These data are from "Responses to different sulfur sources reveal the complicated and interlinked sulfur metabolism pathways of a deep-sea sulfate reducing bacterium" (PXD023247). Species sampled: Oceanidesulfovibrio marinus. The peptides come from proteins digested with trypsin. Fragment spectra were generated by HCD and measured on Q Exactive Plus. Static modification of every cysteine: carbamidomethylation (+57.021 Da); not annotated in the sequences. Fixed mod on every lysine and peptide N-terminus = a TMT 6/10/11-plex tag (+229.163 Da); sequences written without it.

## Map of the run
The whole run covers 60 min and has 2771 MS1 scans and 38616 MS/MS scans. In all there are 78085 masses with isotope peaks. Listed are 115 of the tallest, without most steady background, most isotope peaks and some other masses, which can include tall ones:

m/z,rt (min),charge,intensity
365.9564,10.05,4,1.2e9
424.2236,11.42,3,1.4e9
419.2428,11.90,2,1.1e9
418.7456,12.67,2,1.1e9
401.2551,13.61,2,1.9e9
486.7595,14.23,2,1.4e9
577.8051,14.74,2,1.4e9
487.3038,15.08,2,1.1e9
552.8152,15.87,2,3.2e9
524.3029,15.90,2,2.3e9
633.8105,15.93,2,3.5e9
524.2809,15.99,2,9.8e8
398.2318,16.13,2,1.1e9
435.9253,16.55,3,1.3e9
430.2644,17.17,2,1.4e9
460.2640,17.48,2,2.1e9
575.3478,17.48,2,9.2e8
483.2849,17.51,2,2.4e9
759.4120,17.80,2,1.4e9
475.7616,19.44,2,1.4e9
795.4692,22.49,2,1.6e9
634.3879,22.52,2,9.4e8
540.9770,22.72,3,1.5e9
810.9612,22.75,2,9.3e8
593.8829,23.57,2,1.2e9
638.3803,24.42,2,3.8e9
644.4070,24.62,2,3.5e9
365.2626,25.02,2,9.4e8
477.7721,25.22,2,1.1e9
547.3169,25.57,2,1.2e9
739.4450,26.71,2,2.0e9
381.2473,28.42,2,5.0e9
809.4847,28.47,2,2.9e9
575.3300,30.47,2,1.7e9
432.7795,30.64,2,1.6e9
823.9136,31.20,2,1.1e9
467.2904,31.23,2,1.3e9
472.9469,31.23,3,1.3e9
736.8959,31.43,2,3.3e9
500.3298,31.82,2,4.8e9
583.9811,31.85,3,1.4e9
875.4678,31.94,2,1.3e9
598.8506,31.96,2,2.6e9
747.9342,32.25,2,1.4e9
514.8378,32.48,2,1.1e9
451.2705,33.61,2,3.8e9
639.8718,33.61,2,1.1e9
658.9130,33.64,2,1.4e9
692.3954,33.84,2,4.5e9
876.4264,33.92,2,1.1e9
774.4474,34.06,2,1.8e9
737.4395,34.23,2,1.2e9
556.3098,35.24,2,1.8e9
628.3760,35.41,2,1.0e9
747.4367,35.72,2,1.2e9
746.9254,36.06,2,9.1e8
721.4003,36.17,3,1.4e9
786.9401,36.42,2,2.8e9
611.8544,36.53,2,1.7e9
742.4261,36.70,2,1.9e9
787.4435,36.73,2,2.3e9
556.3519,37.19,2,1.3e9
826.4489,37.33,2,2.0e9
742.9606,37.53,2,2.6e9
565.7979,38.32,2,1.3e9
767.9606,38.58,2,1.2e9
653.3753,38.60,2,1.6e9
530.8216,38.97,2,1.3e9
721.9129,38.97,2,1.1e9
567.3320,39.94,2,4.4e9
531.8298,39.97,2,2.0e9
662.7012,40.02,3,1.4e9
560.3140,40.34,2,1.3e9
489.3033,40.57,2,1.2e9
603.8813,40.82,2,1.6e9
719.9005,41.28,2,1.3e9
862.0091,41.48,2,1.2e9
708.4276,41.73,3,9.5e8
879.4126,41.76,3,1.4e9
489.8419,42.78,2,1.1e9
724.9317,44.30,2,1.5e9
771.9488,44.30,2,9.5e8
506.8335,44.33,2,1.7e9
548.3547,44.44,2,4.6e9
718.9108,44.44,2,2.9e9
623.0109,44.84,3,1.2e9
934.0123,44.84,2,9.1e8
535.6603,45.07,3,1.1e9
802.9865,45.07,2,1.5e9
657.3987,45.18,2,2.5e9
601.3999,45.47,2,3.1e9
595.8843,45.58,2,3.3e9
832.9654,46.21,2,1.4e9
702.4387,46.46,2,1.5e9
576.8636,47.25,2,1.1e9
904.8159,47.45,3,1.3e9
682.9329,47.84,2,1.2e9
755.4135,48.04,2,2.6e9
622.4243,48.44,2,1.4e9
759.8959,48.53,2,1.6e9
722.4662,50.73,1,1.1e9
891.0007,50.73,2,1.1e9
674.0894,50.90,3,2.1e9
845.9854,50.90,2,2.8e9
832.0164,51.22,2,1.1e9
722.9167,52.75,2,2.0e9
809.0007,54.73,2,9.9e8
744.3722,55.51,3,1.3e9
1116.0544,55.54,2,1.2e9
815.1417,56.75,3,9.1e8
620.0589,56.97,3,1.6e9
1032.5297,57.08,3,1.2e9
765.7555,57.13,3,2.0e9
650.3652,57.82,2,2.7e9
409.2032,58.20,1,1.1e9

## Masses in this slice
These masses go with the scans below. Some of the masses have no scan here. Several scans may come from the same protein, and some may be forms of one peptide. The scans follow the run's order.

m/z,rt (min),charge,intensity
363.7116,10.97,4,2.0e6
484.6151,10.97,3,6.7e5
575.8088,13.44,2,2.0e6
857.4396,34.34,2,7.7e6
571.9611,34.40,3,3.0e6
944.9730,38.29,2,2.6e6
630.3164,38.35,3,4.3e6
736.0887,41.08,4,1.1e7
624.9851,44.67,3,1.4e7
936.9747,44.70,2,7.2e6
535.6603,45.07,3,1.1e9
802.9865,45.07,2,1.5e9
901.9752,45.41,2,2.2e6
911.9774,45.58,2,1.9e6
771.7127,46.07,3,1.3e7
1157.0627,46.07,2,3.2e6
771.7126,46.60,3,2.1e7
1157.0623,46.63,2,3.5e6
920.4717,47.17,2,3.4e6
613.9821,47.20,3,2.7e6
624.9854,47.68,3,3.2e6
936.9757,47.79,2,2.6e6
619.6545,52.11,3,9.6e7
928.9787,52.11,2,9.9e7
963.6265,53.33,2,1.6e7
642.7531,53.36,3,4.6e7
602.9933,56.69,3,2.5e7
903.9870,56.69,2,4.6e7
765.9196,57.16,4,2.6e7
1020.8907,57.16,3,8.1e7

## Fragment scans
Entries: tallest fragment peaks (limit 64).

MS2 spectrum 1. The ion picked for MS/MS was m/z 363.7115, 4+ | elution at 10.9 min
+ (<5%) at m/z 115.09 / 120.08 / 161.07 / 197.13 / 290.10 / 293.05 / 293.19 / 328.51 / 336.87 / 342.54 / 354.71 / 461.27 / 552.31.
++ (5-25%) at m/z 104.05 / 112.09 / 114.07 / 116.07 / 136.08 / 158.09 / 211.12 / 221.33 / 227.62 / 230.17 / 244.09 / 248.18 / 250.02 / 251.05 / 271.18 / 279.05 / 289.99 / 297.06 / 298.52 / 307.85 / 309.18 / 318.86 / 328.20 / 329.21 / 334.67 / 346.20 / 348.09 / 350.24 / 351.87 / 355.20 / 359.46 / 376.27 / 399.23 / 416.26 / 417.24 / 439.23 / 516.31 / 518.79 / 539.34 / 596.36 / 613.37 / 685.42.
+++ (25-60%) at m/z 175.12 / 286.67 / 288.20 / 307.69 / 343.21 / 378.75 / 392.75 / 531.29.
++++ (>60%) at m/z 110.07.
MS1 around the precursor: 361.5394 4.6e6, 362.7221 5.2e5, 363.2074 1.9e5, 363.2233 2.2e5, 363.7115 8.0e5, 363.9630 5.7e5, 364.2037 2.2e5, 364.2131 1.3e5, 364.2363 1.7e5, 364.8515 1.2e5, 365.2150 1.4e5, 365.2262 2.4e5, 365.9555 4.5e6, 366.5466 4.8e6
Hits:
#1 RGELVHDQIR [99%]
Peak labels: 175.12 [y1], 288.20 [y2], 416.26 [y3], 531.29 [y4], 334.67 [y5 2+], 286.67 [b3 2+], 685.42 [b4], 343.21 [b4 2+], 392.75 [b5 2+], 461.27 [b6 2+], 307.85 [b6 3+], 518.79 [b7 2+], 346.20 [b7 3+], 158.09 [y1-NH3], 271.18 [y2-NH3], 399.23 [y3-NH3], 359.46 [precursor-NH3 4+], 244.09 [DQ internal], 110.07 [imm. H], 112.09 [imm. R-NH3], 230.17 [tag ion]

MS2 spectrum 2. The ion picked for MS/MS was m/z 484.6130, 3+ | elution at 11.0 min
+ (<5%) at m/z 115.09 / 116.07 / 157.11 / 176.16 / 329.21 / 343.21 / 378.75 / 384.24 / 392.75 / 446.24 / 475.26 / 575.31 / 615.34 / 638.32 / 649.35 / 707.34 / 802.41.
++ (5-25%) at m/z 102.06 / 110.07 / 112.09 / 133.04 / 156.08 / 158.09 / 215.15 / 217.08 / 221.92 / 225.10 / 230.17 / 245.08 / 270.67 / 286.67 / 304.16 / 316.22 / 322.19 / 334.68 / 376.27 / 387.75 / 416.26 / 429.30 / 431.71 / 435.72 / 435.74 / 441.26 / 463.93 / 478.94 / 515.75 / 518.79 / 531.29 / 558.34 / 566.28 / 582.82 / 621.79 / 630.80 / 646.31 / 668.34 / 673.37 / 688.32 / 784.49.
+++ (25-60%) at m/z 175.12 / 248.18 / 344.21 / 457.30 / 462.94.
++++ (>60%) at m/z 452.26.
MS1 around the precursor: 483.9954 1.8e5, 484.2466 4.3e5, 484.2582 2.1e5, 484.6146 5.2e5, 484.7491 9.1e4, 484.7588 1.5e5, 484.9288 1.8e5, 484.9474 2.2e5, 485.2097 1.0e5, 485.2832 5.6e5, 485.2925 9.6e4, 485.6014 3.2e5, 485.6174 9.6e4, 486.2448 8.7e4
The same neutral mass as scan 1, at another charge and at about the same time. The peaks in common include that scan's b3 2+, b4 2+, b5 2+, b7 2+, y1, y3, y4 and y5 2+.
Hits:
#1 RGELVHDQIR [99%]
Peak labels: 175.12 [y1], 416.26 [y3], 531.29 [y4], 668.34 [y5], 334.68 [y5 2+], 286.67 [b3 2+], 343.21 [b4 2+], 784.49 [b5], 392.75 [b5 2+], 518.79 [b7 2+], 582.82 [b8 2+], 157.11 [y1-H2O], 158.09 [y1-NH3], 478.94 [precursor-NH3 3+], 102.06 [imm. E], 110.07 [imm. H], 112.09 [imm. R-NH3], 230.17 [tag ion]

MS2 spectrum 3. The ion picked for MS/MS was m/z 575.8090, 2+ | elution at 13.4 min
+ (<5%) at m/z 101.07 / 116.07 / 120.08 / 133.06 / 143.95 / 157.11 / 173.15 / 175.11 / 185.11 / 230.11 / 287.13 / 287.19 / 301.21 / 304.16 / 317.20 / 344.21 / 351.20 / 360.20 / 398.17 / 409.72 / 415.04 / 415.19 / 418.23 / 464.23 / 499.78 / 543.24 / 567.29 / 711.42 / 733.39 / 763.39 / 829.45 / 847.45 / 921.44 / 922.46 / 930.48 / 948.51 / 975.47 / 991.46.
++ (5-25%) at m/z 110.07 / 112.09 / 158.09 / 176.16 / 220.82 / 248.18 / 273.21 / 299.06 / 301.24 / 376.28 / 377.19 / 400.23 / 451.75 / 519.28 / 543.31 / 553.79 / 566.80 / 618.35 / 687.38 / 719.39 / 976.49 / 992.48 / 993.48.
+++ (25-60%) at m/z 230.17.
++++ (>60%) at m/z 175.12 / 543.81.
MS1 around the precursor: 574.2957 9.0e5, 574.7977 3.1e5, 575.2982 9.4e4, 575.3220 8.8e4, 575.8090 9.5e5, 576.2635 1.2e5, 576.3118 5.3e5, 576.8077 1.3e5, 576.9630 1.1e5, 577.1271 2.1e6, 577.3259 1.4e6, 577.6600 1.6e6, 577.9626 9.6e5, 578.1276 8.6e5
Hits:
#1 GMTVTQER [99%]
Peak labels: 175.12 [y1], 304.16 [y2], 733.39 [y6], 287.19 [b1], 418.23 [b2], 519.28 [b3], 618.35 [b4], 719.39 [b5], 847.45 [b6], 976.49 [b7], 157.11 [y1-H2O], 158.09 [y1-NH3], 287.13 [y2-NH3], 415.19 [y3-NH3], 400.23 [b2-H2O], 829.45 [b6-H2O], 948.51 [a7], 566.80 [precursor-H2O 2+], 567.29 [precursor-NH3 2+], 101.07 [imm. Q], 112.09 [imm. R-NH3], 230.17 [tag ion]

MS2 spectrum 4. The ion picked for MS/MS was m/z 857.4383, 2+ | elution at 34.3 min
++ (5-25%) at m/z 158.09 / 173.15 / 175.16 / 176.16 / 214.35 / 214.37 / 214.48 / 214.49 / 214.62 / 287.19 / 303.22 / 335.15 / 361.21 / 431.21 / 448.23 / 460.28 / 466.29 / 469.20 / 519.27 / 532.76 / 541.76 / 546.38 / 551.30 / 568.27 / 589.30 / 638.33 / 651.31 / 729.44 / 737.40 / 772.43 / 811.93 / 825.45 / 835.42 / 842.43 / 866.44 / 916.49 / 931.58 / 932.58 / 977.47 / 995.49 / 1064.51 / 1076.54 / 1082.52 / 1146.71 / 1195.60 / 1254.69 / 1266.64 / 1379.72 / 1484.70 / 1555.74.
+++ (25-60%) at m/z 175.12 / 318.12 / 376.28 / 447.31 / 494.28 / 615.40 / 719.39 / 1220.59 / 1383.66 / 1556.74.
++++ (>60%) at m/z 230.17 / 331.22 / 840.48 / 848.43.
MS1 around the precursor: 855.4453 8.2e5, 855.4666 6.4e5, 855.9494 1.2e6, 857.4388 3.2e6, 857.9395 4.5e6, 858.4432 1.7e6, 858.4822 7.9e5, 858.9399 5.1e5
Hits:
#1 TYGSVEESLALCR [99%]
Peak labels: 175.12 [y1], 335.15 [y2], 448.23 [y3], 519.27 [y4], 719.39 [y6], 848.43 [y7], 977.47 [y8], 1076.54 [y9], 1220.59 [y11], 1383.66 [y12], 331.22 [b1], 494.28 [b2], 551.30 [b3], 638.33 [b4], 737.40 [b5], 866.44 [b6], 995.49 [b7], 1082.52 [b8], 1195.60 [b9], 1266.64 [b10], 1379.72 [b11], 158.09 [y1-NH3], 318.12 [y2-NH3], 431.21 [y3-NH3], 1064.51 [b8-H2O], 303.22 [a1], 466.29 [a2], 230.17 [tag ion]

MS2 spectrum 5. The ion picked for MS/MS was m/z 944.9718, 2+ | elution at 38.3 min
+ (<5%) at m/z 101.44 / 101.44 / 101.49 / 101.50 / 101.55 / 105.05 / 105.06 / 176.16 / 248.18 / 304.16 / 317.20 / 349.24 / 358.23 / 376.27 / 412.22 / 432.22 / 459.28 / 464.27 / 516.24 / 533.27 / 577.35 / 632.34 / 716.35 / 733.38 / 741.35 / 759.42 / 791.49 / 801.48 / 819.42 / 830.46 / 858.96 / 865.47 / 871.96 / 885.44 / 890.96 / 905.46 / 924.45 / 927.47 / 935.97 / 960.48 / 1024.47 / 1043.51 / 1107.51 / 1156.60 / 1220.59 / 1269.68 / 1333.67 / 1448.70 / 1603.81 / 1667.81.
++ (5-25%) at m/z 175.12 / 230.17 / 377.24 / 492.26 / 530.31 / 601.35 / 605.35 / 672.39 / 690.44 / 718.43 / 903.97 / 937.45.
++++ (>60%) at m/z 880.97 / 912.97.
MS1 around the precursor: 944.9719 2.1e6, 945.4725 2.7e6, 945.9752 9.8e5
Relative to scan 3, the neutral mass is about 738.33 Da heavier. The peaks in common include scan 3's y1, y2 and y6.
Hits:
#1 FDIIM[+15.9949]SGM[+15.9949]TVTQER [99%]
Peak labels: 175.12 [y1], 304.16 [y2], 432.22 [y3], 533.27 [y4], 632.34 [y5], 733.38 [y6], 1024.47 [y9], 377.24 [b1], 492.26 [b2], 605.35 [b3], 718.43 [b4], 865.47 [b5], 516.24 [y4-NH3], 716.35 [y6-NH3], 1107.51 [y10-CH4SO], 1220.59 [y11-CH4SO], 1333.67 [y12-CH4SO], 1448.70 [y13-CH4SO], 349.24 [a1], 464.27 [a2], 577.35 [a3], 690.44 [a4], 912.97 [precursor-CH4SO 2+], 935.97 [precursor-H2O 2+], 230.17 [tag ion]

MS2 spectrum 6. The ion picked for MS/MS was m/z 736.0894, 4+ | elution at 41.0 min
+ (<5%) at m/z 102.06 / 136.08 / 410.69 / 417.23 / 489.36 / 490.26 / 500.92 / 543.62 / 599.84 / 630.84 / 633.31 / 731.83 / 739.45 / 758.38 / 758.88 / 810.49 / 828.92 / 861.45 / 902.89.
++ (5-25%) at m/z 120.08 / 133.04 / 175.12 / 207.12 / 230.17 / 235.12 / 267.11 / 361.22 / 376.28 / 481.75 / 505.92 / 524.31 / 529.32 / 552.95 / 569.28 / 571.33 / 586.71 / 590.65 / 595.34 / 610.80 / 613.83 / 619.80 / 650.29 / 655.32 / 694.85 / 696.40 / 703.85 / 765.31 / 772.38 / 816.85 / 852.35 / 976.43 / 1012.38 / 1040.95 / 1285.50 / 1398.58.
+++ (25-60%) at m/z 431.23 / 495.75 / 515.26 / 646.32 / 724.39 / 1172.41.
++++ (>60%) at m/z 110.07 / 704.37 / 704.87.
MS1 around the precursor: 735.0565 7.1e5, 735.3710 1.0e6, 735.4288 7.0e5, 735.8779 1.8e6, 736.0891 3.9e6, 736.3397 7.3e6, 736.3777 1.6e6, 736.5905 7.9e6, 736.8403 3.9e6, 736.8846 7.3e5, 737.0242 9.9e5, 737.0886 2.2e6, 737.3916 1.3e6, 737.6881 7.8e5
Hits:
#1 FFAEHEFTAPHLLCCSDCESVR [99%]
Peak labels: 175.12 [y1], 361.22 [y3], 490.26 [y4], 650.29 [y5], 765.31 [y6], 852.35 [y7], 1012.38 [y8], 1172.41 [y9], 586.71 [y9 2+], 1285.50 [y10], 1398.58 [y11], 816.85 [y13 2+], 902.89 [y15 2+], 976.43 [y16 2+], 1040.95 [y17 2+], 524.31 [b2], 595.34 [b3], 724.39 [b4], 861.45 [b5], 431.23 [b5 2+], 495.75 [b6 2+], 569.28 [b7 2+], 619.80 [b8 2+], 655.32 [b9 2+], 703.85 [b10 2+], 772.38 [b11 2+], 515.26 [b11 3+], 828.92 [b12 2+], 552.95 [b12 3+], 590.65 [b13 3+], 610.80 [b8-H2O 2+], 646.32 [b9-H2O 2+], 694.85 [b10-H2O 2+], 731.83 [precursor-NH3 4+], 207.12 [PH-CO internal], 235.12 [PH internal], 267.11 [EH internal], 102.06 [imm. E], 110.07 [imm. H], 120.08 [imm. F], 133.04 [imm. C(cam)], 230.17 [tag ion]

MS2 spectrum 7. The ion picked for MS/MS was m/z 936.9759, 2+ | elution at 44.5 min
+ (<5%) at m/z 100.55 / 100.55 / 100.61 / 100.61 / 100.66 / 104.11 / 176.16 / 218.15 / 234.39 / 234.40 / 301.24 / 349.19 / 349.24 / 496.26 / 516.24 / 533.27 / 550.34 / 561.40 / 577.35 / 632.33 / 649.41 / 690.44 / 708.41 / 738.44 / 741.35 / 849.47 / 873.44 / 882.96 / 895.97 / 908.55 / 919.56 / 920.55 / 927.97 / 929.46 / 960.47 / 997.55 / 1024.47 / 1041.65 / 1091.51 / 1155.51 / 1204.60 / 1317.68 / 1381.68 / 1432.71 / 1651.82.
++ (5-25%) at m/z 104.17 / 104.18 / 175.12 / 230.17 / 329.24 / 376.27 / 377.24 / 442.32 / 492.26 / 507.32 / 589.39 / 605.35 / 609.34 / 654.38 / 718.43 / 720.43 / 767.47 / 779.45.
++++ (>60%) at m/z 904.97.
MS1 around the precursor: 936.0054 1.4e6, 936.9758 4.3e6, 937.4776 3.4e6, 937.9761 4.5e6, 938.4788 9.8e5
Against scan 5, the neutral mass is about 15.99 Da lighter. Recurring here: that scan's b1, b2, b3, b4, y1, y4, y5 and y9. Shifted by that mass: that scan's b5 to 849.47.
Hits:
#1 FDIIMSGM[+15.9949]TVTQER [99%]
Peak labels: 175.12 [y1], 533.27 [y4], 632.33 [y5], 1024.47 [y9], 1155.51 [y10], 1381.68 [y12], 377.24 [b1], 492.26 [b2], 605.35 [b3], 718.43 [b4], 849.47 [b5], 516.24 [y4-NH3], 873.44 [y8-CH4SO], 960.47 [y9-CH4SO], 1091.51 [y10-CH4SO], 1204.60 [y11-CH4SO], 1317.68 [y12-CH4SO], 1432.71 [y13-CH4SO], 349.24 [a1], 577.35 [a3], 690.44 [a4], 904.97 [precursor-CH4SO 2+], 927.97 [precursor-H2O 2+], 230.17 [tag ion]

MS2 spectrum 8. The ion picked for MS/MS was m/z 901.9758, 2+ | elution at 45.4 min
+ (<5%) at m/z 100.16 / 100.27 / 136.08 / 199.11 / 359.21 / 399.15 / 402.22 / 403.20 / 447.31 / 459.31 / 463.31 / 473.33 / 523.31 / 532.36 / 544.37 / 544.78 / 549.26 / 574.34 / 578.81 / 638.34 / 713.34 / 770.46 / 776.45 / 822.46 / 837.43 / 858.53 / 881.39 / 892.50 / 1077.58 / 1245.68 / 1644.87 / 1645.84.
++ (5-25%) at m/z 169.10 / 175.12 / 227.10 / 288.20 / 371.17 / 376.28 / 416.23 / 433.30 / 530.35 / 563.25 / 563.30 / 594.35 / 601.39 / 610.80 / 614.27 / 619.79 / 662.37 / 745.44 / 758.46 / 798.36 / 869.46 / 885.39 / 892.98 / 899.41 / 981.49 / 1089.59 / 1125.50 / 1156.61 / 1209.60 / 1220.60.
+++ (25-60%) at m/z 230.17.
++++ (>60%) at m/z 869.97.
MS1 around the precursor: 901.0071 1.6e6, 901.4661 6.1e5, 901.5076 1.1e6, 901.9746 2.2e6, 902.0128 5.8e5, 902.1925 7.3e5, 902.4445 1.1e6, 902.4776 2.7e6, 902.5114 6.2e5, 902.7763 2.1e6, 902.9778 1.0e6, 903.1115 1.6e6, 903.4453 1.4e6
Hits:
#1 GEFVGFDIDM[+15.9949]AK [98%]
Peak labels: 376.28 [y1], 447.31 [y2], 594.35 [y3], 822.46 [y5], 416.23 [b2], 563.30 [b3], 662.37 [b4], 981.49 [b7], 1209.60 [b9], 530.35 [y3-CH4SO], 758.46 [y5-CH4SO], 1077.58 [y8-CH4SO], 869.97 [precursor-CH4SO 2+], 230.17 [tag ion]

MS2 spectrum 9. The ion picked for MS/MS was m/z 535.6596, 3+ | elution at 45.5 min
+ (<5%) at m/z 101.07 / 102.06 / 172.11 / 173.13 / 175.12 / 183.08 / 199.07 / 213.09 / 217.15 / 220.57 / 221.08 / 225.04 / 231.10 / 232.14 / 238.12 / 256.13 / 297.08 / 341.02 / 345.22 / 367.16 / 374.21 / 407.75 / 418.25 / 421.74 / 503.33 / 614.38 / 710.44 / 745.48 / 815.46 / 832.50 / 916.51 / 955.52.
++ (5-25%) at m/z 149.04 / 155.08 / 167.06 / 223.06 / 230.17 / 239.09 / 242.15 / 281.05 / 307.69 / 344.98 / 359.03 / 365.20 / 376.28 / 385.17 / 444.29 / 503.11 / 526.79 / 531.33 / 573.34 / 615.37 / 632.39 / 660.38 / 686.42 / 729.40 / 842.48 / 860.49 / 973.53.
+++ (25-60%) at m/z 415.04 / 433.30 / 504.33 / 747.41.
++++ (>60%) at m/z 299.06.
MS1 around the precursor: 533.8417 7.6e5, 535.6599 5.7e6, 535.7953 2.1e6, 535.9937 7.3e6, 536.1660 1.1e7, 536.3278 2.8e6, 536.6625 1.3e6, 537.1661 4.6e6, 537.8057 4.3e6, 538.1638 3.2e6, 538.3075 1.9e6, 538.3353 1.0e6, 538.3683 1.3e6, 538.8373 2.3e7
Hits:
#1 STIESILQAGK [99%]
Peak labels: 376.28 [y1], 433.30 [y2], 217.15 [y2 2+], 504.33 [y3], 632.39 [y4], 745.48 [y5], 418.25 [b2], 531.33 [b3], 660.38 [b4], 747.41 [b5], 860.49 [b6], 614.38 [y4-H2O], 615.37 [y4-NH3], 729.40 [b5-H2O], 842.48 [b6-H2O], 503.33 [a3], 832.50 [a6], 101.07 [imm. Q], 102.06 [imm. E], 230.17 [tag ion]

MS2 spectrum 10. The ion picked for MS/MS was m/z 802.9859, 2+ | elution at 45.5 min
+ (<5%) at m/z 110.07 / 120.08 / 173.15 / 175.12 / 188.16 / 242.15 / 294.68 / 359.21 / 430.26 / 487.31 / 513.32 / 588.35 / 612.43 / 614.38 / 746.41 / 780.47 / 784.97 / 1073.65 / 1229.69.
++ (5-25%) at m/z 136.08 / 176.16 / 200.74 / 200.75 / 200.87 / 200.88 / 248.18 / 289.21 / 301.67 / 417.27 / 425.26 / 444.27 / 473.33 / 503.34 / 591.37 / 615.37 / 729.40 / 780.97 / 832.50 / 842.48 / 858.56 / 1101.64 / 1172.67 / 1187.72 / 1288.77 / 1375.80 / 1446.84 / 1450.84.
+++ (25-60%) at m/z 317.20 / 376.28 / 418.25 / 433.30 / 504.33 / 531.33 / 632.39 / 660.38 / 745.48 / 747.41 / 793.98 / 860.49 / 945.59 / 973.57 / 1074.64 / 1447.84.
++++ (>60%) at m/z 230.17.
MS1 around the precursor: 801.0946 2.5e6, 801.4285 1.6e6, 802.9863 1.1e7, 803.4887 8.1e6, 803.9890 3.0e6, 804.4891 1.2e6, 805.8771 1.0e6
The same neutral mass as scan 9, at another charge and at about the same time. Shared peaks include that scan's b4, b5, b6, y1, y2, y3, y4 and y5.
Hits:
#1 STIESILQAGK [99%]
Peak labels: 376.28 [y1], 433.30 [y2], 504.33 [y3], 632.39 [y4], 745.48 [y5], 858.56 [y6], 945.59 [y7], 1074.64 [y8], 1187.72 [y9], 1288.77 [y10], 317.20 [b1], 418.25 [b2], 531.33 [b3], 660.38 [b4], 747.41 [b5], 860.49 [b6], 973.57 [b7], 1101.64 [b8], 1172.67 [b9], 1229.69 [b10], 487.31 [y3-NH3], 614.38 [y4-H2O], 615.37 [y4-NH3], 513.32 [b3-H2O], 729.40 [b5-H2O], 842.48 [b6-H2O], 289.21 [a1], 503.34 [a3], 832.50 [a6], 1073.65 [a8], 793.98 [precursor-H2O 2+], 242.15 [LQ internal], 230.17 [tag ion]

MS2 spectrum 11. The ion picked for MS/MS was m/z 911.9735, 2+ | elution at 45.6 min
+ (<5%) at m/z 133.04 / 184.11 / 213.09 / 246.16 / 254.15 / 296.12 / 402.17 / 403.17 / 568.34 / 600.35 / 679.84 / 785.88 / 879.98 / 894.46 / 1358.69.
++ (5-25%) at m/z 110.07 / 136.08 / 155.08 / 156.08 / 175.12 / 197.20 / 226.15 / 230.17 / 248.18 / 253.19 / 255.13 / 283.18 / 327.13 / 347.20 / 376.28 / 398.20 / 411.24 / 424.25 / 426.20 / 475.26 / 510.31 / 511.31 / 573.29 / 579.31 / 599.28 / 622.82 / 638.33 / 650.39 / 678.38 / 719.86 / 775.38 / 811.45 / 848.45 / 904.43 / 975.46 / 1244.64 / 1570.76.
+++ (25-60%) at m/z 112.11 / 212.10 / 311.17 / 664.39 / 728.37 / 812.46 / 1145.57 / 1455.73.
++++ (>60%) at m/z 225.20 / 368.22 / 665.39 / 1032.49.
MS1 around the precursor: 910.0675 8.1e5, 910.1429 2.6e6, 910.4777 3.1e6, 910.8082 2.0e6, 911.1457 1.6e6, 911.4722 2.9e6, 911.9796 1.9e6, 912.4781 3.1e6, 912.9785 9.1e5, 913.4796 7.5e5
Hits: none found

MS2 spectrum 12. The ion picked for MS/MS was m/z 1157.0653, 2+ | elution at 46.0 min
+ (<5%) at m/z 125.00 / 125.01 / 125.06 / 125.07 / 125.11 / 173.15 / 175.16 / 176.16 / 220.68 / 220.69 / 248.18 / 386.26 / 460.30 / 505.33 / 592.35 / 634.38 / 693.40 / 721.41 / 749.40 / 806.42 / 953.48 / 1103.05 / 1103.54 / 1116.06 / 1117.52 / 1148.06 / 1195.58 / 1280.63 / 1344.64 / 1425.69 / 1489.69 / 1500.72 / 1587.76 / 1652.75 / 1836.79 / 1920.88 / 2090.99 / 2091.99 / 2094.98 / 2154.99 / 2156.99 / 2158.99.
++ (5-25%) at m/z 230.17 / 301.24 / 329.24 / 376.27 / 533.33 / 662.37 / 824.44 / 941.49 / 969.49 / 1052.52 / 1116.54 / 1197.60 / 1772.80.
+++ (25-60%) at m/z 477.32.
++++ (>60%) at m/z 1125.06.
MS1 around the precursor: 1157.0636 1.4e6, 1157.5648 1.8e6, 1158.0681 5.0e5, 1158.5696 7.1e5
Hits:
#1 VGFESGYM[+15.9949]PFEMTDTK [99%]
Peak labels: 376.27 [y1], 477.32 [y2], 592.35 [y3], 693.40 [y4], 824.44 [y5], 953.48 [y6], 1197.60 [y8], 1344.64 [y9], 329.24 [b1], 386.26 [b2], 533.33 [b3], 662.37 [b4], 749.40 [b5], 806.42 [b6], 969.49 [b7], 1489.69 [b11], 1836.79 [b14], 460.30 [y2-NH3], 1280.63 [y9-CH4SO], 1500.72 [y11-CH4SO], 1587.76 [y12-CH4SO], 1920.88 [y15-CH4SO], 1052.52 [b8-CH4SO], 1425.69 [b11-CH4SO], 1772.80 [b14-CH4SO], 301.24 [a1], 505.33 [a3], 634.38 [a4], 721.41 [a5], 941.49 [a7], 1125.06 [precursor-CH4SO 2+], 1148.06 [precursor-H2O 2+], 230.17 [tag ion]

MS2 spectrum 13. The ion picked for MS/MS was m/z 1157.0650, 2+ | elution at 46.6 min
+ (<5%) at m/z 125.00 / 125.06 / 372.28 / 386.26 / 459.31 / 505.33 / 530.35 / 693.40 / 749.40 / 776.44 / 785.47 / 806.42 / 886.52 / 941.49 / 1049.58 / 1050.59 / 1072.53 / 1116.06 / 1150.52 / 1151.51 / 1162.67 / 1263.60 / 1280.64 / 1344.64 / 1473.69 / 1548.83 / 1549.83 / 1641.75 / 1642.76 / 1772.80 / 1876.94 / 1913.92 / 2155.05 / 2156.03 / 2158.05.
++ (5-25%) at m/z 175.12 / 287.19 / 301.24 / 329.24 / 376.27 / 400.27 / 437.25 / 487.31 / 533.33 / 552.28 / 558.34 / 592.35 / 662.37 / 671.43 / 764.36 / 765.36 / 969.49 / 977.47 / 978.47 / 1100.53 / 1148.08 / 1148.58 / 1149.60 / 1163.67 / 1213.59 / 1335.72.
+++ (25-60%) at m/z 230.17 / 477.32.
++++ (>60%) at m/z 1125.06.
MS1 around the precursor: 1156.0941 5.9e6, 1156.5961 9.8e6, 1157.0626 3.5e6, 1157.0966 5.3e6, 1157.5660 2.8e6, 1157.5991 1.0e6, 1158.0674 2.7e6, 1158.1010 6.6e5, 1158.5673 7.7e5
The same precursor as scan 12. A modification may sit on another residue here, which would move the fragments between the two sites. Shared peaks include that scan's b4, b5, b6, b7, y1, y2, y3 and y4.
Hits:
#1 VGFESGYMPFEM[+15.9949]TDTK [99%]
Peak labels: 376.27 [y1], 477.32 [y2], 592.35 [y3], 693.40 [y4], 1213.59 [y8], 329.24 [b1], 386.26 [b2], 533.33 [b3], 662.37 [b4], 749.40 [b5], 806.42 [b6], 969.49 [b7], 1100.53 [b8], 1344.64 [b10], 1473.69 [b11], 459.31 [y2-H2O], 776.44 [y5-CH4SO], 1149.60 [y8-CH4SO], 1280.64 [y9-CH4SO], 1772.80 [b14-CH4SO], 301.24 [a1], 505.33 [a3], 941.49 [a7], 1072.53 [a8], 1125.06 [precursor-CH4SO 2+], 230.17 [tag ion]

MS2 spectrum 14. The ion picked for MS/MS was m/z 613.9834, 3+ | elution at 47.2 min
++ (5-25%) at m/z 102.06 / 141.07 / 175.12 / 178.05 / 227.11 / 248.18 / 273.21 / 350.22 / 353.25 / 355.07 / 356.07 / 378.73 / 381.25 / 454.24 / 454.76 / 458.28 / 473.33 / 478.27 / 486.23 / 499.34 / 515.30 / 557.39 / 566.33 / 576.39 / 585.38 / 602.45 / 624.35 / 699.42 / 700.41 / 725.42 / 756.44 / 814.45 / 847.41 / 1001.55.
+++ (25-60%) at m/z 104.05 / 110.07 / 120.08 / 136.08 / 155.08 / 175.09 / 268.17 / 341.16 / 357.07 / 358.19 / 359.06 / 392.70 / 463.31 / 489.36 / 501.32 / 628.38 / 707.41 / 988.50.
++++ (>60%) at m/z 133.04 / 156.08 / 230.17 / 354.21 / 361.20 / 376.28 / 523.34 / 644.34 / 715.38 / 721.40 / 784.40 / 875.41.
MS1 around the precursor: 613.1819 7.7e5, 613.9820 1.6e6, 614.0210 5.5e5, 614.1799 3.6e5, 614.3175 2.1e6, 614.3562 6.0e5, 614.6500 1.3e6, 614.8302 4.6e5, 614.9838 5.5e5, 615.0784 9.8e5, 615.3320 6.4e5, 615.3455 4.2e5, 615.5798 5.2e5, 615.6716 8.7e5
Hits:
#1 DLGEACIMPGLINAH [99%]
Peak labels: 156.08 [y1], 227.11 [y2], 341.16 [y3], 454.24 [y4], 624.35 [y6], 721.40 [y7], 361.20 [y7 2+], 458.28 [b2], 515.30 [b3], 644.34 [b4], 715.38 [b5], 875.41 [b6], 988.50 [b7], 268.17 [PGL internal], 381.25 [PGLI internal], 566.33 [PGLINA internal], 102.06 [imm. E], 104.05 [imm. M], 110.07 [imm. H], 133.04 [imm. C(cam)], 230.17 [tag ion]

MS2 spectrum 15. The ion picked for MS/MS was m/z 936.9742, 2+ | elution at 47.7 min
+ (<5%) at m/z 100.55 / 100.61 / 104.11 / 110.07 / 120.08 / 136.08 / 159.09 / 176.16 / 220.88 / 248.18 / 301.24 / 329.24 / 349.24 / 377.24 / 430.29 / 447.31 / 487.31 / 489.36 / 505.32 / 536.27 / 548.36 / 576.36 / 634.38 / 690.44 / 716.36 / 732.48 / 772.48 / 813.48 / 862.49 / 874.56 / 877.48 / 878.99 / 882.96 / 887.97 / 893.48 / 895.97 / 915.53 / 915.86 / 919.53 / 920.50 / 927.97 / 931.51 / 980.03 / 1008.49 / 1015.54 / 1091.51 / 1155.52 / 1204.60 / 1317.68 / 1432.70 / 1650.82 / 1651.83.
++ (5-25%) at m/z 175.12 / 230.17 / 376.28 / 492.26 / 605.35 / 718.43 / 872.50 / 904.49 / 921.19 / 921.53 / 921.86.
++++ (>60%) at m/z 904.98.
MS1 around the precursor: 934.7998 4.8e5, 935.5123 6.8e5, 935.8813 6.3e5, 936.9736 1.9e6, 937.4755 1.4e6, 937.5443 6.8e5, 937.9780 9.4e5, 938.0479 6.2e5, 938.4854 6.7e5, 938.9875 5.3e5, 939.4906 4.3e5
Same precursor as scan 7, but 3 min later. A modification may sit on another residue here, which would move the fragments between the two sites. Shared peaks include scan 7's b1, b2, b3, b4, y1 and y10.
Hits:
#1 FDIIM[+15.9949]SGMTVTQER [80%]
#2 FDIIMSGM[+15.9949]TVTQER [10%]
Peak labels (first sequence): 175.12 [y1], 1155.52 [y10], 377.24 [b1], 492.26 [b2], 605.35 [b3], 718.43 [b4], 716.36 [y6-NH3], 1091.51 [y10-CH4SO], 1204.60 [y11-CH4SO], 1317.68 [y12-CH4SO], 1432.70 [y13-CH4SO], 349.24 [a1], 690.44 [a4], 904.98 [precursor-CH4SO 2+], 927.97 [precursor-H2O 2+], 120.08 [imm. F], 230.17 [tag ion]

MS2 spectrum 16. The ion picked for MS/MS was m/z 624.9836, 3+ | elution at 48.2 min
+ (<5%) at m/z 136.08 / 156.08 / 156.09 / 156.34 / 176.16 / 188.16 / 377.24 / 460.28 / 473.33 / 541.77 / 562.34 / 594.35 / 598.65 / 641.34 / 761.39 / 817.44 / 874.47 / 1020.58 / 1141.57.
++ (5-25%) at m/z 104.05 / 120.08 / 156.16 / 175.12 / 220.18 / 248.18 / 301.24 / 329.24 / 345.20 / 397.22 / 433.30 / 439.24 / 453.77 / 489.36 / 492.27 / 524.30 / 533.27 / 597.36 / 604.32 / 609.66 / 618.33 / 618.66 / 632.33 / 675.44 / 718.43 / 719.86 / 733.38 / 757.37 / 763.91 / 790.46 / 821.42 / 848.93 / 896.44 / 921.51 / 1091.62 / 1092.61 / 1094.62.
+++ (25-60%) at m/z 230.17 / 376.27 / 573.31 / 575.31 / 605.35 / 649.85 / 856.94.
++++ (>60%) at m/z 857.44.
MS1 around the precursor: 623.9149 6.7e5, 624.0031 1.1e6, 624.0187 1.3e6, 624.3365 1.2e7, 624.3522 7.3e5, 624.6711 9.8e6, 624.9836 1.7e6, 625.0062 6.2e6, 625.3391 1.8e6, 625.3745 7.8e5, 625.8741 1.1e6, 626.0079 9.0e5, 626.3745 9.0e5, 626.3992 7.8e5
Same neutral mass as scan 7, at another charge, but 4 min later. A modification may sit on another residue here, which would move the fragments between the two sites. The peaks in common include that scan's b1, b2, b3, b4, y1, y4 and y5.
Hits:
#1 FDIIM[+15.9949]SGMTVTQER [50%]
#2 FDIIMSGM[+15.9949]TVTQER [45%]
Peak labels (first sequence): 175.12 [y1], 533.27 [y4], 632.33 [y5], 733.38 [y6], 377.24 [b1], 492.27 [b2], 605.35 [b3], 718.43 [b4], 104.05 [imm. M], 120.08 [imm. F], 230.17 [tag ion]

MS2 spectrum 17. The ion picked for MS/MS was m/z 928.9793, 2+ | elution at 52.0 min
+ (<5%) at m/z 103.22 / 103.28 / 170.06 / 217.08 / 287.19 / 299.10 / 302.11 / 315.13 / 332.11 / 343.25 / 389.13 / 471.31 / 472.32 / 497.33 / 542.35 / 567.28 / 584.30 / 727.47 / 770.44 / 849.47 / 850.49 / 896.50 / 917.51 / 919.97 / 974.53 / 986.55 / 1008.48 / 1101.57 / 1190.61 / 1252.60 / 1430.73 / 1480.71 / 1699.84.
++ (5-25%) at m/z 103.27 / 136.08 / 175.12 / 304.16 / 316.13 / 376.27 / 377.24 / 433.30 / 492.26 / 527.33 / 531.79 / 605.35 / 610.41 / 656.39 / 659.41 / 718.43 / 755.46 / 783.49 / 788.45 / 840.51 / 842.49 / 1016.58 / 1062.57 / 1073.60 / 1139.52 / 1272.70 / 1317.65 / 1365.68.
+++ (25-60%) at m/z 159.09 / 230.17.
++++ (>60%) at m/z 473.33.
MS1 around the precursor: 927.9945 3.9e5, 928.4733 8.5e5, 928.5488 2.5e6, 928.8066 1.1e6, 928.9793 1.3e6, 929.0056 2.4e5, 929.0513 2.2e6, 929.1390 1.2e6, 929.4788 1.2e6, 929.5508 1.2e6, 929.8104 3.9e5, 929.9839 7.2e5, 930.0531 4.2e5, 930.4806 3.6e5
Relative to scan 7, this peptide measures about 15.99 Da lighter. Shared peaks include scan 7's b1, b2, b3, b4, b5 and y1. Moved by the same mass: scan 7's y9 to 1008.48, y10 to 1139.52, y12 to 1365.68.
Hits:
#1 FDIIMSGMTVTQER [99%]
Peak labels: 175.12 [y1], 304.16 [y2], 1008.48 [y9], 1139.52 [y10], 1252.60 [y11], 1365.68 [y12], 1480.71 [y13], 377.24 [b1], 492.26 [b2], 605.35 [b3], 718.43 [b4], 849.47 [b5], 919.97 [precursor-H2O 2+], 230.17 [tag ion]
Likely also present: GPILCFVGPPGVGK, charge 2, m/z 928.55; its peaks: 376.27 [y1], 433.30 [y2], 497.33 [b3], 610.41 [b4], 770.44 [b5], 783.49 [y6], 840.51 [y7], 917.51 [b6], 1016.58 [b7], 1073.60 [b8]

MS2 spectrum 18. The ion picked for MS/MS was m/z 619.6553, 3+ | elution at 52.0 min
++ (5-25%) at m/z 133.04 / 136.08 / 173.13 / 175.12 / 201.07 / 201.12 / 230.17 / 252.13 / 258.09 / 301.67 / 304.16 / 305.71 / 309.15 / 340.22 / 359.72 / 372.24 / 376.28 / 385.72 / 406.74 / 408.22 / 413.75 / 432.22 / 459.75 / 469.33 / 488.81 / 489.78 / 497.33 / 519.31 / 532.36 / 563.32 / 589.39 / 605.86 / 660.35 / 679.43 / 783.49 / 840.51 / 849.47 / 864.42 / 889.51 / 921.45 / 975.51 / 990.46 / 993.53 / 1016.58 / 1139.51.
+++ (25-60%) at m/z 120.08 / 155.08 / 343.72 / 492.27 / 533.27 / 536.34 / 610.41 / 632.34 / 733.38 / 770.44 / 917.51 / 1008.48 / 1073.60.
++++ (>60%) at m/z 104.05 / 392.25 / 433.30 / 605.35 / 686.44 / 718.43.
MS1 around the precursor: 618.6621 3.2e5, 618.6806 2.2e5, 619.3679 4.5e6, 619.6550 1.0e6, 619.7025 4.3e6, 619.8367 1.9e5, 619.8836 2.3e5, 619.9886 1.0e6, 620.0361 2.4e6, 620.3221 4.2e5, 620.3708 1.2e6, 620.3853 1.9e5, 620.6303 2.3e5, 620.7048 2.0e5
Same neutral mass as scan 17, at another charge and at about the same time. The peaks in common include that scan's b2, b3, b4, b5, y1, y2, y9 and y10.
Hits:
#1 FDIIMSGMTVTQER [99%]
Peak labels: 175.12 [y1], 304.16 [y2], 432.22 [y3], 533.27 [y4], 632.34 [y5], 733.38 [y6], 864.42 [y7], 921.45 [y8], 1008.48 [y9], 1139.51 [y10], 492.27 [b2], 605.35 [b3], 718.43 [b4], 849.47 [b5], 993.53 [b7], 990.46 [y9-H2O], 975.51 [b7-H2O], 173.13 [TV-CO internal], 201.12 [TV internal], 104.05 [imm. M], 120.08 [imm. F], 230.17 [tag ion]
Likely also present: GPILCFVGPPGVGK, charge 3, m/z 619.37; its peaks: 376.28 [y1], 433.30 [y2], 497.33 [b3], 532.36 [y3], 589.39 [y4], 610.41 [b4], 686.44 [y5], 770.44 [b5], 783.49 [y6], 840.51 [y7], 917.51 [b6], 1016.58 [b7], 1073.60 [b8]

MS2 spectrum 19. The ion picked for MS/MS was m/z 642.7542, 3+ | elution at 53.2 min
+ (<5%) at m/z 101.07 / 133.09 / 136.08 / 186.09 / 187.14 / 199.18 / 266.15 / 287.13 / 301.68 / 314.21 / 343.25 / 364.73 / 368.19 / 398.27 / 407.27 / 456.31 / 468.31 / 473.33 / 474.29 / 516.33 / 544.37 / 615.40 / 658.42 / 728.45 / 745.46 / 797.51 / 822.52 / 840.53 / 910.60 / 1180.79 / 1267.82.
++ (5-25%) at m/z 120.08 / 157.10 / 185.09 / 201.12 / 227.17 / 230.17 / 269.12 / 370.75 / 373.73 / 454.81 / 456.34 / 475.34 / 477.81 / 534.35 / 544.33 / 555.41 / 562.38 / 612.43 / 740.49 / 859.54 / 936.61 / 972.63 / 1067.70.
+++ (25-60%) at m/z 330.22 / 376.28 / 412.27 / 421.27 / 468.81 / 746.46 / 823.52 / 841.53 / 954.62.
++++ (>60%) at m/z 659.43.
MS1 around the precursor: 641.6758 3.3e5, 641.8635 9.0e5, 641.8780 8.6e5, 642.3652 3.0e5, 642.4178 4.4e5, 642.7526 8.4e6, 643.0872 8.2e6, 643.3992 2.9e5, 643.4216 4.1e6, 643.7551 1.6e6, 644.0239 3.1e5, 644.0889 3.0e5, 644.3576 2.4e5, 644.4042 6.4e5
Hits:
#1 IIVGQTIILSPSVK [99%]
Peak labels: 376.28 [y1], 475.34 [y2], 562.38 [y3], 659.43 [y4], 330.22 [y4 2+], 746.46 [y5], 373.73 [y5 2+], 859.54 [y6], 972.63 [y7], 343.25 [b1], 456.34 [b2], 555.41 [b3], 612.43 [b4], 740.49 [b5], 841.53 [b6], 954.62 [b7], 1067.70 [b8], 1180.79 [b9], 1267.82 [b10], 544.37 [y3-H2O], 728.45 [y5-H2O], 364.73 [y5-H2O 2+], 421.27 [y6-H2O 2+], 477.81 [y7-H2O 2+], 534.35 [y8-H2O 2+], 823.52 [b6-H2O], 936.61 [b7-H2O], 157.10 [VG internal], 185.09 [SP internal], 186.09 [GQ internal], 199.18 [II-CO internal], 201.12 [LS internal], 227.17 [II internal], 269.12 [GQT-H2O internal], 287.13 [GQT internal], 314.21 [ILS internal], 101.07 [imm. Q], 230.17 [tag ion]

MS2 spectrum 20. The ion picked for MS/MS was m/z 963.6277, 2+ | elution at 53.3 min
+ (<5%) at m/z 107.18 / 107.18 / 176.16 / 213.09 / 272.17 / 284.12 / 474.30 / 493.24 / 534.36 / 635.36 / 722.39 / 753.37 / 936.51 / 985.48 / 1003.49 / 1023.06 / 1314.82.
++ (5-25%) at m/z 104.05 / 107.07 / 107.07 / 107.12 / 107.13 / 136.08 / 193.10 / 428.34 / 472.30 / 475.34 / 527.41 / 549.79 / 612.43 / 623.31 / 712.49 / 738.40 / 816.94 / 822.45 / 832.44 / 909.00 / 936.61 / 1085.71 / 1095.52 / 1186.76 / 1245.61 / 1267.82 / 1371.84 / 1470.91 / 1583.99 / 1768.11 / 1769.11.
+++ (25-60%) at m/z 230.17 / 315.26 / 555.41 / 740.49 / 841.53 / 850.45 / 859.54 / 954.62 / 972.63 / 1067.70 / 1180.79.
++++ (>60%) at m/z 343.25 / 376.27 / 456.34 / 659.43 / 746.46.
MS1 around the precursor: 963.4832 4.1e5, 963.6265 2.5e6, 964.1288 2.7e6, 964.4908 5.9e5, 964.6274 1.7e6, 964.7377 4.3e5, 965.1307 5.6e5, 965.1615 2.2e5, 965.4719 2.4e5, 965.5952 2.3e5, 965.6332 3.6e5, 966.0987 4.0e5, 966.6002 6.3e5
Same neutral mass as scan 19, at another charge and at about the same time. The peaks in common include scan 19's b9, b10, y1, y2, y4, y5, y6 and y7.
Hits:
#1 IIVGQTIILSPSVK [99%]
Peak labels: 376.27 [y1], 475.34 [y2], 659.43 [y4], 746.46 [y5], 859.54 [y6], 972.63 [y7], 1085.71 [y8], 1186.76 [y9], 1314.82 [y10], 1371.84 [y11], 1470.91 [y12], 1583.99 [y13], 343.25 [b1], 456.34 [b2], 555.41 [b3], 612.43 [b4], 740.49 [b5], 841.53 [b6], 954.62 [b7], 1067.70 [b8], 1180.79 [b9], 1267.82 [b10], 534.36 [y8-H2O 2+], 936.61 [b7-H2O], 315.26 [a1], 428.34 [a2], 527.41 [a3], 712.49 [a5], 230.17 [tag ion]

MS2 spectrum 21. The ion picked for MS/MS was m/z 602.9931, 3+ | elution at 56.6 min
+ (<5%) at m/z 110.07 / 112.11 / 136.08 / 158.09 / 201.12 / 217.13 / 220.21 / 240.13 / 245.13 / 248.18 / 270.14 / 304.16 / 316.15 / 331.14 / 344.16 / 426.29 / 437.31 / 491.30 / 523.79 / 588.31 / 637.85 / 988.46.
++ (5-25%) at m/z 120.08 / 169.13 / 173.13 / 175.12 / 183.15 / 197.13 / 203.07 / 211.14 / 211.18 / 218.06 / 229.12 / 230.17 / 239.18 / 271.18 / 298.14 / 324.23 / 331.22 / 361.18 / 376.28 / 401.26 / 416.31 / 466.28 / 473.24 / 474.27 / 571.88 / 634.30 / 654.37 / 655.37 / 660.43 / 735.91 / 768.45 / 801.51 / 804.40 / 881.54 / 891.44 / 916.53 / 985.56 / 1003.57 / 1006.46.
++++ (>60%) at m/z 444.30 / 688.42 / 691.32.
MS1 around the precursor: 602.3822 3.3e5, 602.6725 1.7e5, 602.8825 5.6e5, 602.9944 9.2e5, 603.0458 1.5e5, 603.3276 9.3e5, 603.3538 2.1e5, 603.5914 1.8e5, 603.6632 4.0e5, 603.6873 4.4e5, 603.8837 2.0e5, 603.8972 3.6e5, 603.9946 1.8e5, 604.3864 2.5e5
Hits:
#1 TIPFLDSLGCLGER [99%]
Peak labels: 175.12 [y1], 304.16 [y2], 361.18 [y3], 474.27 [y4], 634.30 [y5], 691.32 [y6], 804.40 [y7], 891.44 [y8], 1006.46 [y9], 331.22 [b1], 444.30 [b2], 688.42 [b4], 801.51 [b5], 916.53 [b6], 1003.57 [b7], 158.09 [y1-NH3], 344.16 [y3-NH3], 988.46 [y9-H2O], 426.29 [b2-H2O], 985.56 [b7-H2O], 416.31 [a2], 660.43 [a4], 173.13 [SL-CO internal], 183.15 [IP-CO internal], 201.12 [SL internal], 203.07 [DS internal], 211.14 [IP internal], 217.13 [PF-CO internal], 218.06 [GC internal], 229.12 [LD internal], 245.13 [PF internal], 298.14 [LDS-H2O internal], 316.15 [LDS internal], 331.14 [LGC internal], 473.24 [PFLD internal], 120.08 [imm. F], 230.17 [tag ion]

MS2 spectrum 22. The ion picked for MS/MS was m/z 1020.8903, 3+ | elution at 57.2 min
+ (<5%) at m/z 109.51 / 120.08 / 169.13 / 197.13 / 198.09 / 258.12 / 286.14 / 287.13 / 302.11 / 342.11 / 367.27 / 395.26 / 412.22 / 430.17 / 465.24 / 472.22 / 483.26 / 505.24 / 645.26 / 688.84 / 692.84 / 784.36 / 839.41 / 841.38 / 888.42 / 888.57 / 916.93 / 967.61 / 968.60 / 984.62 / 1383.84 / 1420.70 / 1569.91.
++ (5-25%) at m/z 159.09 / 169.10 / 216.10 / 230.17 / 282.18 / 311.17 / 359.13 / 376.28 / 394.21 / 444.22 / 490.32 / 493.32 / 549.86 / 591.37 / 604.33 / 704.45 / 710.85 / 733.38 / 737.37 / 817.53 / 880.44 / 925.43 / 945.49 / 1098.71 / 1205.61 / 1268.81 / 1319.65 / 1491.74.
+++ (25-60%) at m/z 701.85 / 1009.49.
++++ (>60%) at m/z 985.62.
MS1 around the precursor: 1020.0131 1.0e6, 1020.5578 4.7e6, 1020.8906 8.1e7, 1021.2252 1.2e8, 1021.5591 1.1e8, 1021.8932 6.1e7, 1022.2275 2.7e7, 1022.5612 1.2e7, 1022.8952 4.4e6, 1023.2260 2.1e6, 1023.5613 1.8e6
Hits:
#1 AM[+15.9949]GVEFEPVNTAWDGIIPALLTNK [99%]
Peak labels: 376.28 [y1], 490.32 [y2], 591.37 [y3], 704.45 [y4], 817.53 [y5], 888.57 [y6], 985.62 [y7], 493.32 [y7 2+], 1098.71 [y8], 549.86 [y8 2+], 1268.81 [y10], 1383.84 [y11], 1569.91 [y12], 604.33 [b4], 733.38 [b5], 880.44 [b6], 1009.49 [b7], 1205.61 [b9], 1319.65 [b10], 1420.70 [b11], 1491.74 [b12], 967.61 [y7-H2O], 968.60 [y7-NH3], 945.49 [b7-CH4SO], 169.10 [PA internal], 169.13 [PV-CO internal], 197.13 [PV internal], 198.09 [NT-H2O internal], 216.10 [NT internal], 258.12 [AW internal], 282.18 [IPA internal], 286.14 [GVE internal], 287.13 [NTA internal], 302.11 [WD internal], 311.17 [PVN internal], 359.13 [WDG internal], 395.26 [IIPA internal], 412.22 [PVNT internal], 430.17 [AWDG internal], 472.22 [WDGI internal], 483.26 [PVNTA internal], 120.08 [imm. F], 159.09 [imm. W], 230.17 [tag ion]

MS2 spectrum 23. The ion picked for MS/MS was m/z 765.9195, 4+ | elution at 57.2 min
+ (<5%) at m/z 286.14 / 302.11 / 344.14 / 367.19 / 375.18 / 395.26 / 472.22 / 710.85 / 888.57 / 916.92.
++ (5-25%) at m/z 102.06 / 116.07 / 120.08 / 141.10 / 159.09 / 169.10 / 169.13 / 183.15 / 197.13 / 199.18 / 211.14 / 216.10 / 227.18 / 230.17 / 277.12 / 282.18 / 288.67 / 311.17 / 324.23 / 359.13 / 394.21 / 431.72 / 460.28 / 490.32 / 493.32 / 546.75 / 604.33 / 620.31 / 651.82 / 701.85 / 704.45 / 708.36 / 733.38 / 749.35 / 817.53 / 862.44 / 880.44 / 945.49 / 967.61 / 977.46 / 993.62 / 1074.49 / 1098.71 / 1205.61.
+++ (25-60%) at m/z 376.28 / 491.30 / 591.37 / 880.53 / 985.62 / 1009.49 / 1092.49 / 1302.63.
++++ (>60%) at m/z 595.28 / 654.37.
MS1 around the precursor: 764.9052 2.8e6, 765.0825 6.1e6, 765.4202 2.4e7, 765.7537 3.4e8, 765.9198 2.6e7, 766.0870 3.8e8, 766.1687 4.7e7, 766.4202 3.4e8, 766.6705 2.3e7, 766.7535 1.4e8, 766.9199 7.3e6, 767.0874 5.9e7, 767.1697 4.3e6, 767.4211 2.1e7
Same neutral mass as scan 22, in a different charge state and at about the same time. Recurring here: that scan's y2, y3, y4, y5, y6, y7, y7 2+ and y8.
Hits:
#1 AM[+15.9949]GVEFEPVNTAWDGIIPALLTNK [99%]
Peak labels: 376.28 [y1], 490.32 [y2], 591.37 [y3], 704.45 [y4], 817.53 [y5], 888.57 [y6], 985.62 [y7], 493.32 [y7 2+], 1098.71 [y8], 604.33 [b4], 733.38 [b5], 880.44 [b6], 1009.49 [b7], 1205.61 [b9], 967.61 [y7-H2O], 862.44 [b6-H2O], 945.49 [b7-CH4SO], 1302.63 [b10-NH3], 282.18 [IPA internal], 286.14 [GVE internal], 311.17 [PVN internal], 324.23 [IIP internal], 359.13 [WDG internal], 395.26 [IIPA internal], 472.22 [WDGI internal], 102.06 [imm. E], 120.08 [imm. F], 159.09 [imm. W], 230.17 [tag ion]
Likely also present: MVCELDDPLILIYDK, charge 3, m/z 765.75; its peaks: 460.28 [b2], 491.30 [y2], 620.31 [b3], 654.37 [y3], 749.35 [b4], 880.53 [y5], 977.46 [b6], 993.62 [y6], 1092.49 [b7]

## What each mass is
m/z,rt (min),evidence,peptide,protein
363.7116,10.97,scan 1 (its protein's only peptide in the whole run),RGELVHDQIR,YkgJ family cysteine cluster protein (A0ABX6NKD9) (rests on one peptide)
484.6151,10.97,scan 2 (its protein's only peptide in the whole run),RGELVHDQIR,YkgJ family cysteine cluster protein (A0ABX6NKD9) (rests on one peptide)
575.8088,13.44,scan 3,GMTVTQER,Amino acid ABC transporter substrate-binding protein (A0A6P1ZBH2)
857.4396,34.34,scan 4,TYGSVEESLALCR,Amidohydrolase (A0ABX6NCT3)
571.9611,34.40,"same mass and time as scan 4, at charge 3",TYGSVEESLALCR,Amidohydrolase (A0ABX6NCT3)
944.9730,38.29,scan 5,FDIIM[+15.9949]SGM[+15.9949]TVTQER,Amino acid ABC transporter substrate-binding protein (A0A6P1ZBH2)
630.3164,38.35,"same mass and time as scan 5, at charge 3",FDIIM[+15.9949]SGM[+15.9949]TVTQER,Amino acid ABC transporter substrate-binding protein (A0A6P1ZBH2)
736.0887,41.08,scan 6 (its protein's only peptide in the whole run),FFAEHEFTAPHLLCCSDCESVR,Pyridoxal phosphate-dependent aminotransferase (A0A6P1ZIV0) (rests on one peptide)
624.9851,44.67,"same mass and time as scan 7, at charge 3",FDIIMSGM[+15.9949]TVTQER,Amino acid ABC transporter substrate-binding protein (A0A6P1ZBH2)
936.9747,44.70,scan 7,FDIIMSGM[+15.9949]TVTQER,Amino acid ABC transporter substrate-binding protein (A0A6P1ZBH2)
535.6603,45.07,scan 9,STIESILQAGK,Amino acid ABC transporter substrate-binding protein (A0A6P1ZBH2)
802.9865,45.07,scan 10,STIESILQAGK,Amino acid ABC transporter substrate-binding protein (A0A6P1ZBH2)
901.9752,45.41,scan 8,GEFVGFDIDM[+15.9949]AK,Amino acid ABC transporter substrate-binding protein (A0A6P1ZBH2)
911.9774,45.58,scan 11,no label,-
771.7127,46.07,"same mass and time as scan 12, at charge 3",VGFESGYM[+15.9949]PFEMTDTK,Amino acid ABC transporter substrate-binding protein (A0A6P1ZBH2)
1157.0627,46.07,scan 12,VGFESGYM[+15.9949]PFEMTDTK,Amino acid ABC transporter substrate-binding protein (A0A6P1ZBH2)
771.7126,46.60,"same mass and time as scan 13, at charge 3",VGFESGYMPFEM[+15.9949]TDTK,Amino acid ABC transporter substrate-binding protein (A0A6P1ZBH2)
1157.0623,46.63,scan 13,VGFESGYMPFEM[+15.9949]TDTK,Amino acid ABC transporter substrate-binding protein (A0A6P1ZBH2)
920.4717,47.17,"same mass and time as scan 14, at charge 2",DLGEACIMPGLINAH,Amidohydrolase (A0ABX6NCT3)
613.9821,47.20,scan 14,DLGEACIMPGLINAH,Amidohydrolase (A0ABX6NCT3)
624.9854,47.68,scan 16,FDIIM[+15.9949]SGMTVTQER (site uncertain),Amino acid ABC transporter substrate-binding protein (A0A6P1ZBH2)
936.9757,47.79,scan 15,FDIIM[+15.9949]SGMTVTQER (site uncertain),Amino acid ABC transporter substrate-binding protein (A0A6P1ZBH2)
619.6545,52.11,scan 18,FDIIMSGMTVTQER,Amino acid ABC transporter substrate-binding protein (A0A6P1ZBH2)
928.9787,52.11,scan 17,FDIIMSGMTVTQER,Amino acid ABC transporter substrate-binding protein (A0A6P1ZBH2)
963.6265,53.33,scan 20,IIVGQTIILSPSVK,Amino acid ABC transporter substrate-binding protein (A0A6P1ZBH2)
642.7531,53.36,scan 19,IIVGQTIILSPSVK,Amino acid ABC transporter substrate-binding protein (A0A6P1ZBH2)
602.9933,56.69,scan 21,TIPFLDSLGCLGER,Amidohydrolase (A0ABX6NCT3)
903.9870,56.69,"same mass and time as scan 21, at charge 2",TIPFLDSLGCLGER,Amidohydrolase (A0ABX6NCT3)
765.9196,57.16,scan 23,AM[+15.9949]GVEFEPVNTAWDGIIPALLTNK,Amino acid ABC transporter substrate-binding protein (A0A6P1ZBH2)
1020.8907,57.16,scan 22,AM[+15.9949]GVEFEPVNTAWDGIIPALLTNK,Amino acid ABC transporter substrate-binding protein (A0A6P1ZBH2)

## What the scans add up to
- Scans 3, 5, 7, 8, 9, 10, 12, 13, 15, 16, 17, 18, 19, 20, 22 and 23: 7 peptides of Amino acid ABC transporter substrate-binding protein (DQK91_19230, A0A6P1ZBH2). These scans cover residues 29-39, 42-69, 74-111 and 122-135 of its 272 residues.
- Scans 4, 14 and 21: 3 peptides of Amidohydrolase (E8L03_03530, A0ABX6NCT3). These scans cover residues 57-71, 161-173 and 238-251 of its 456 residues.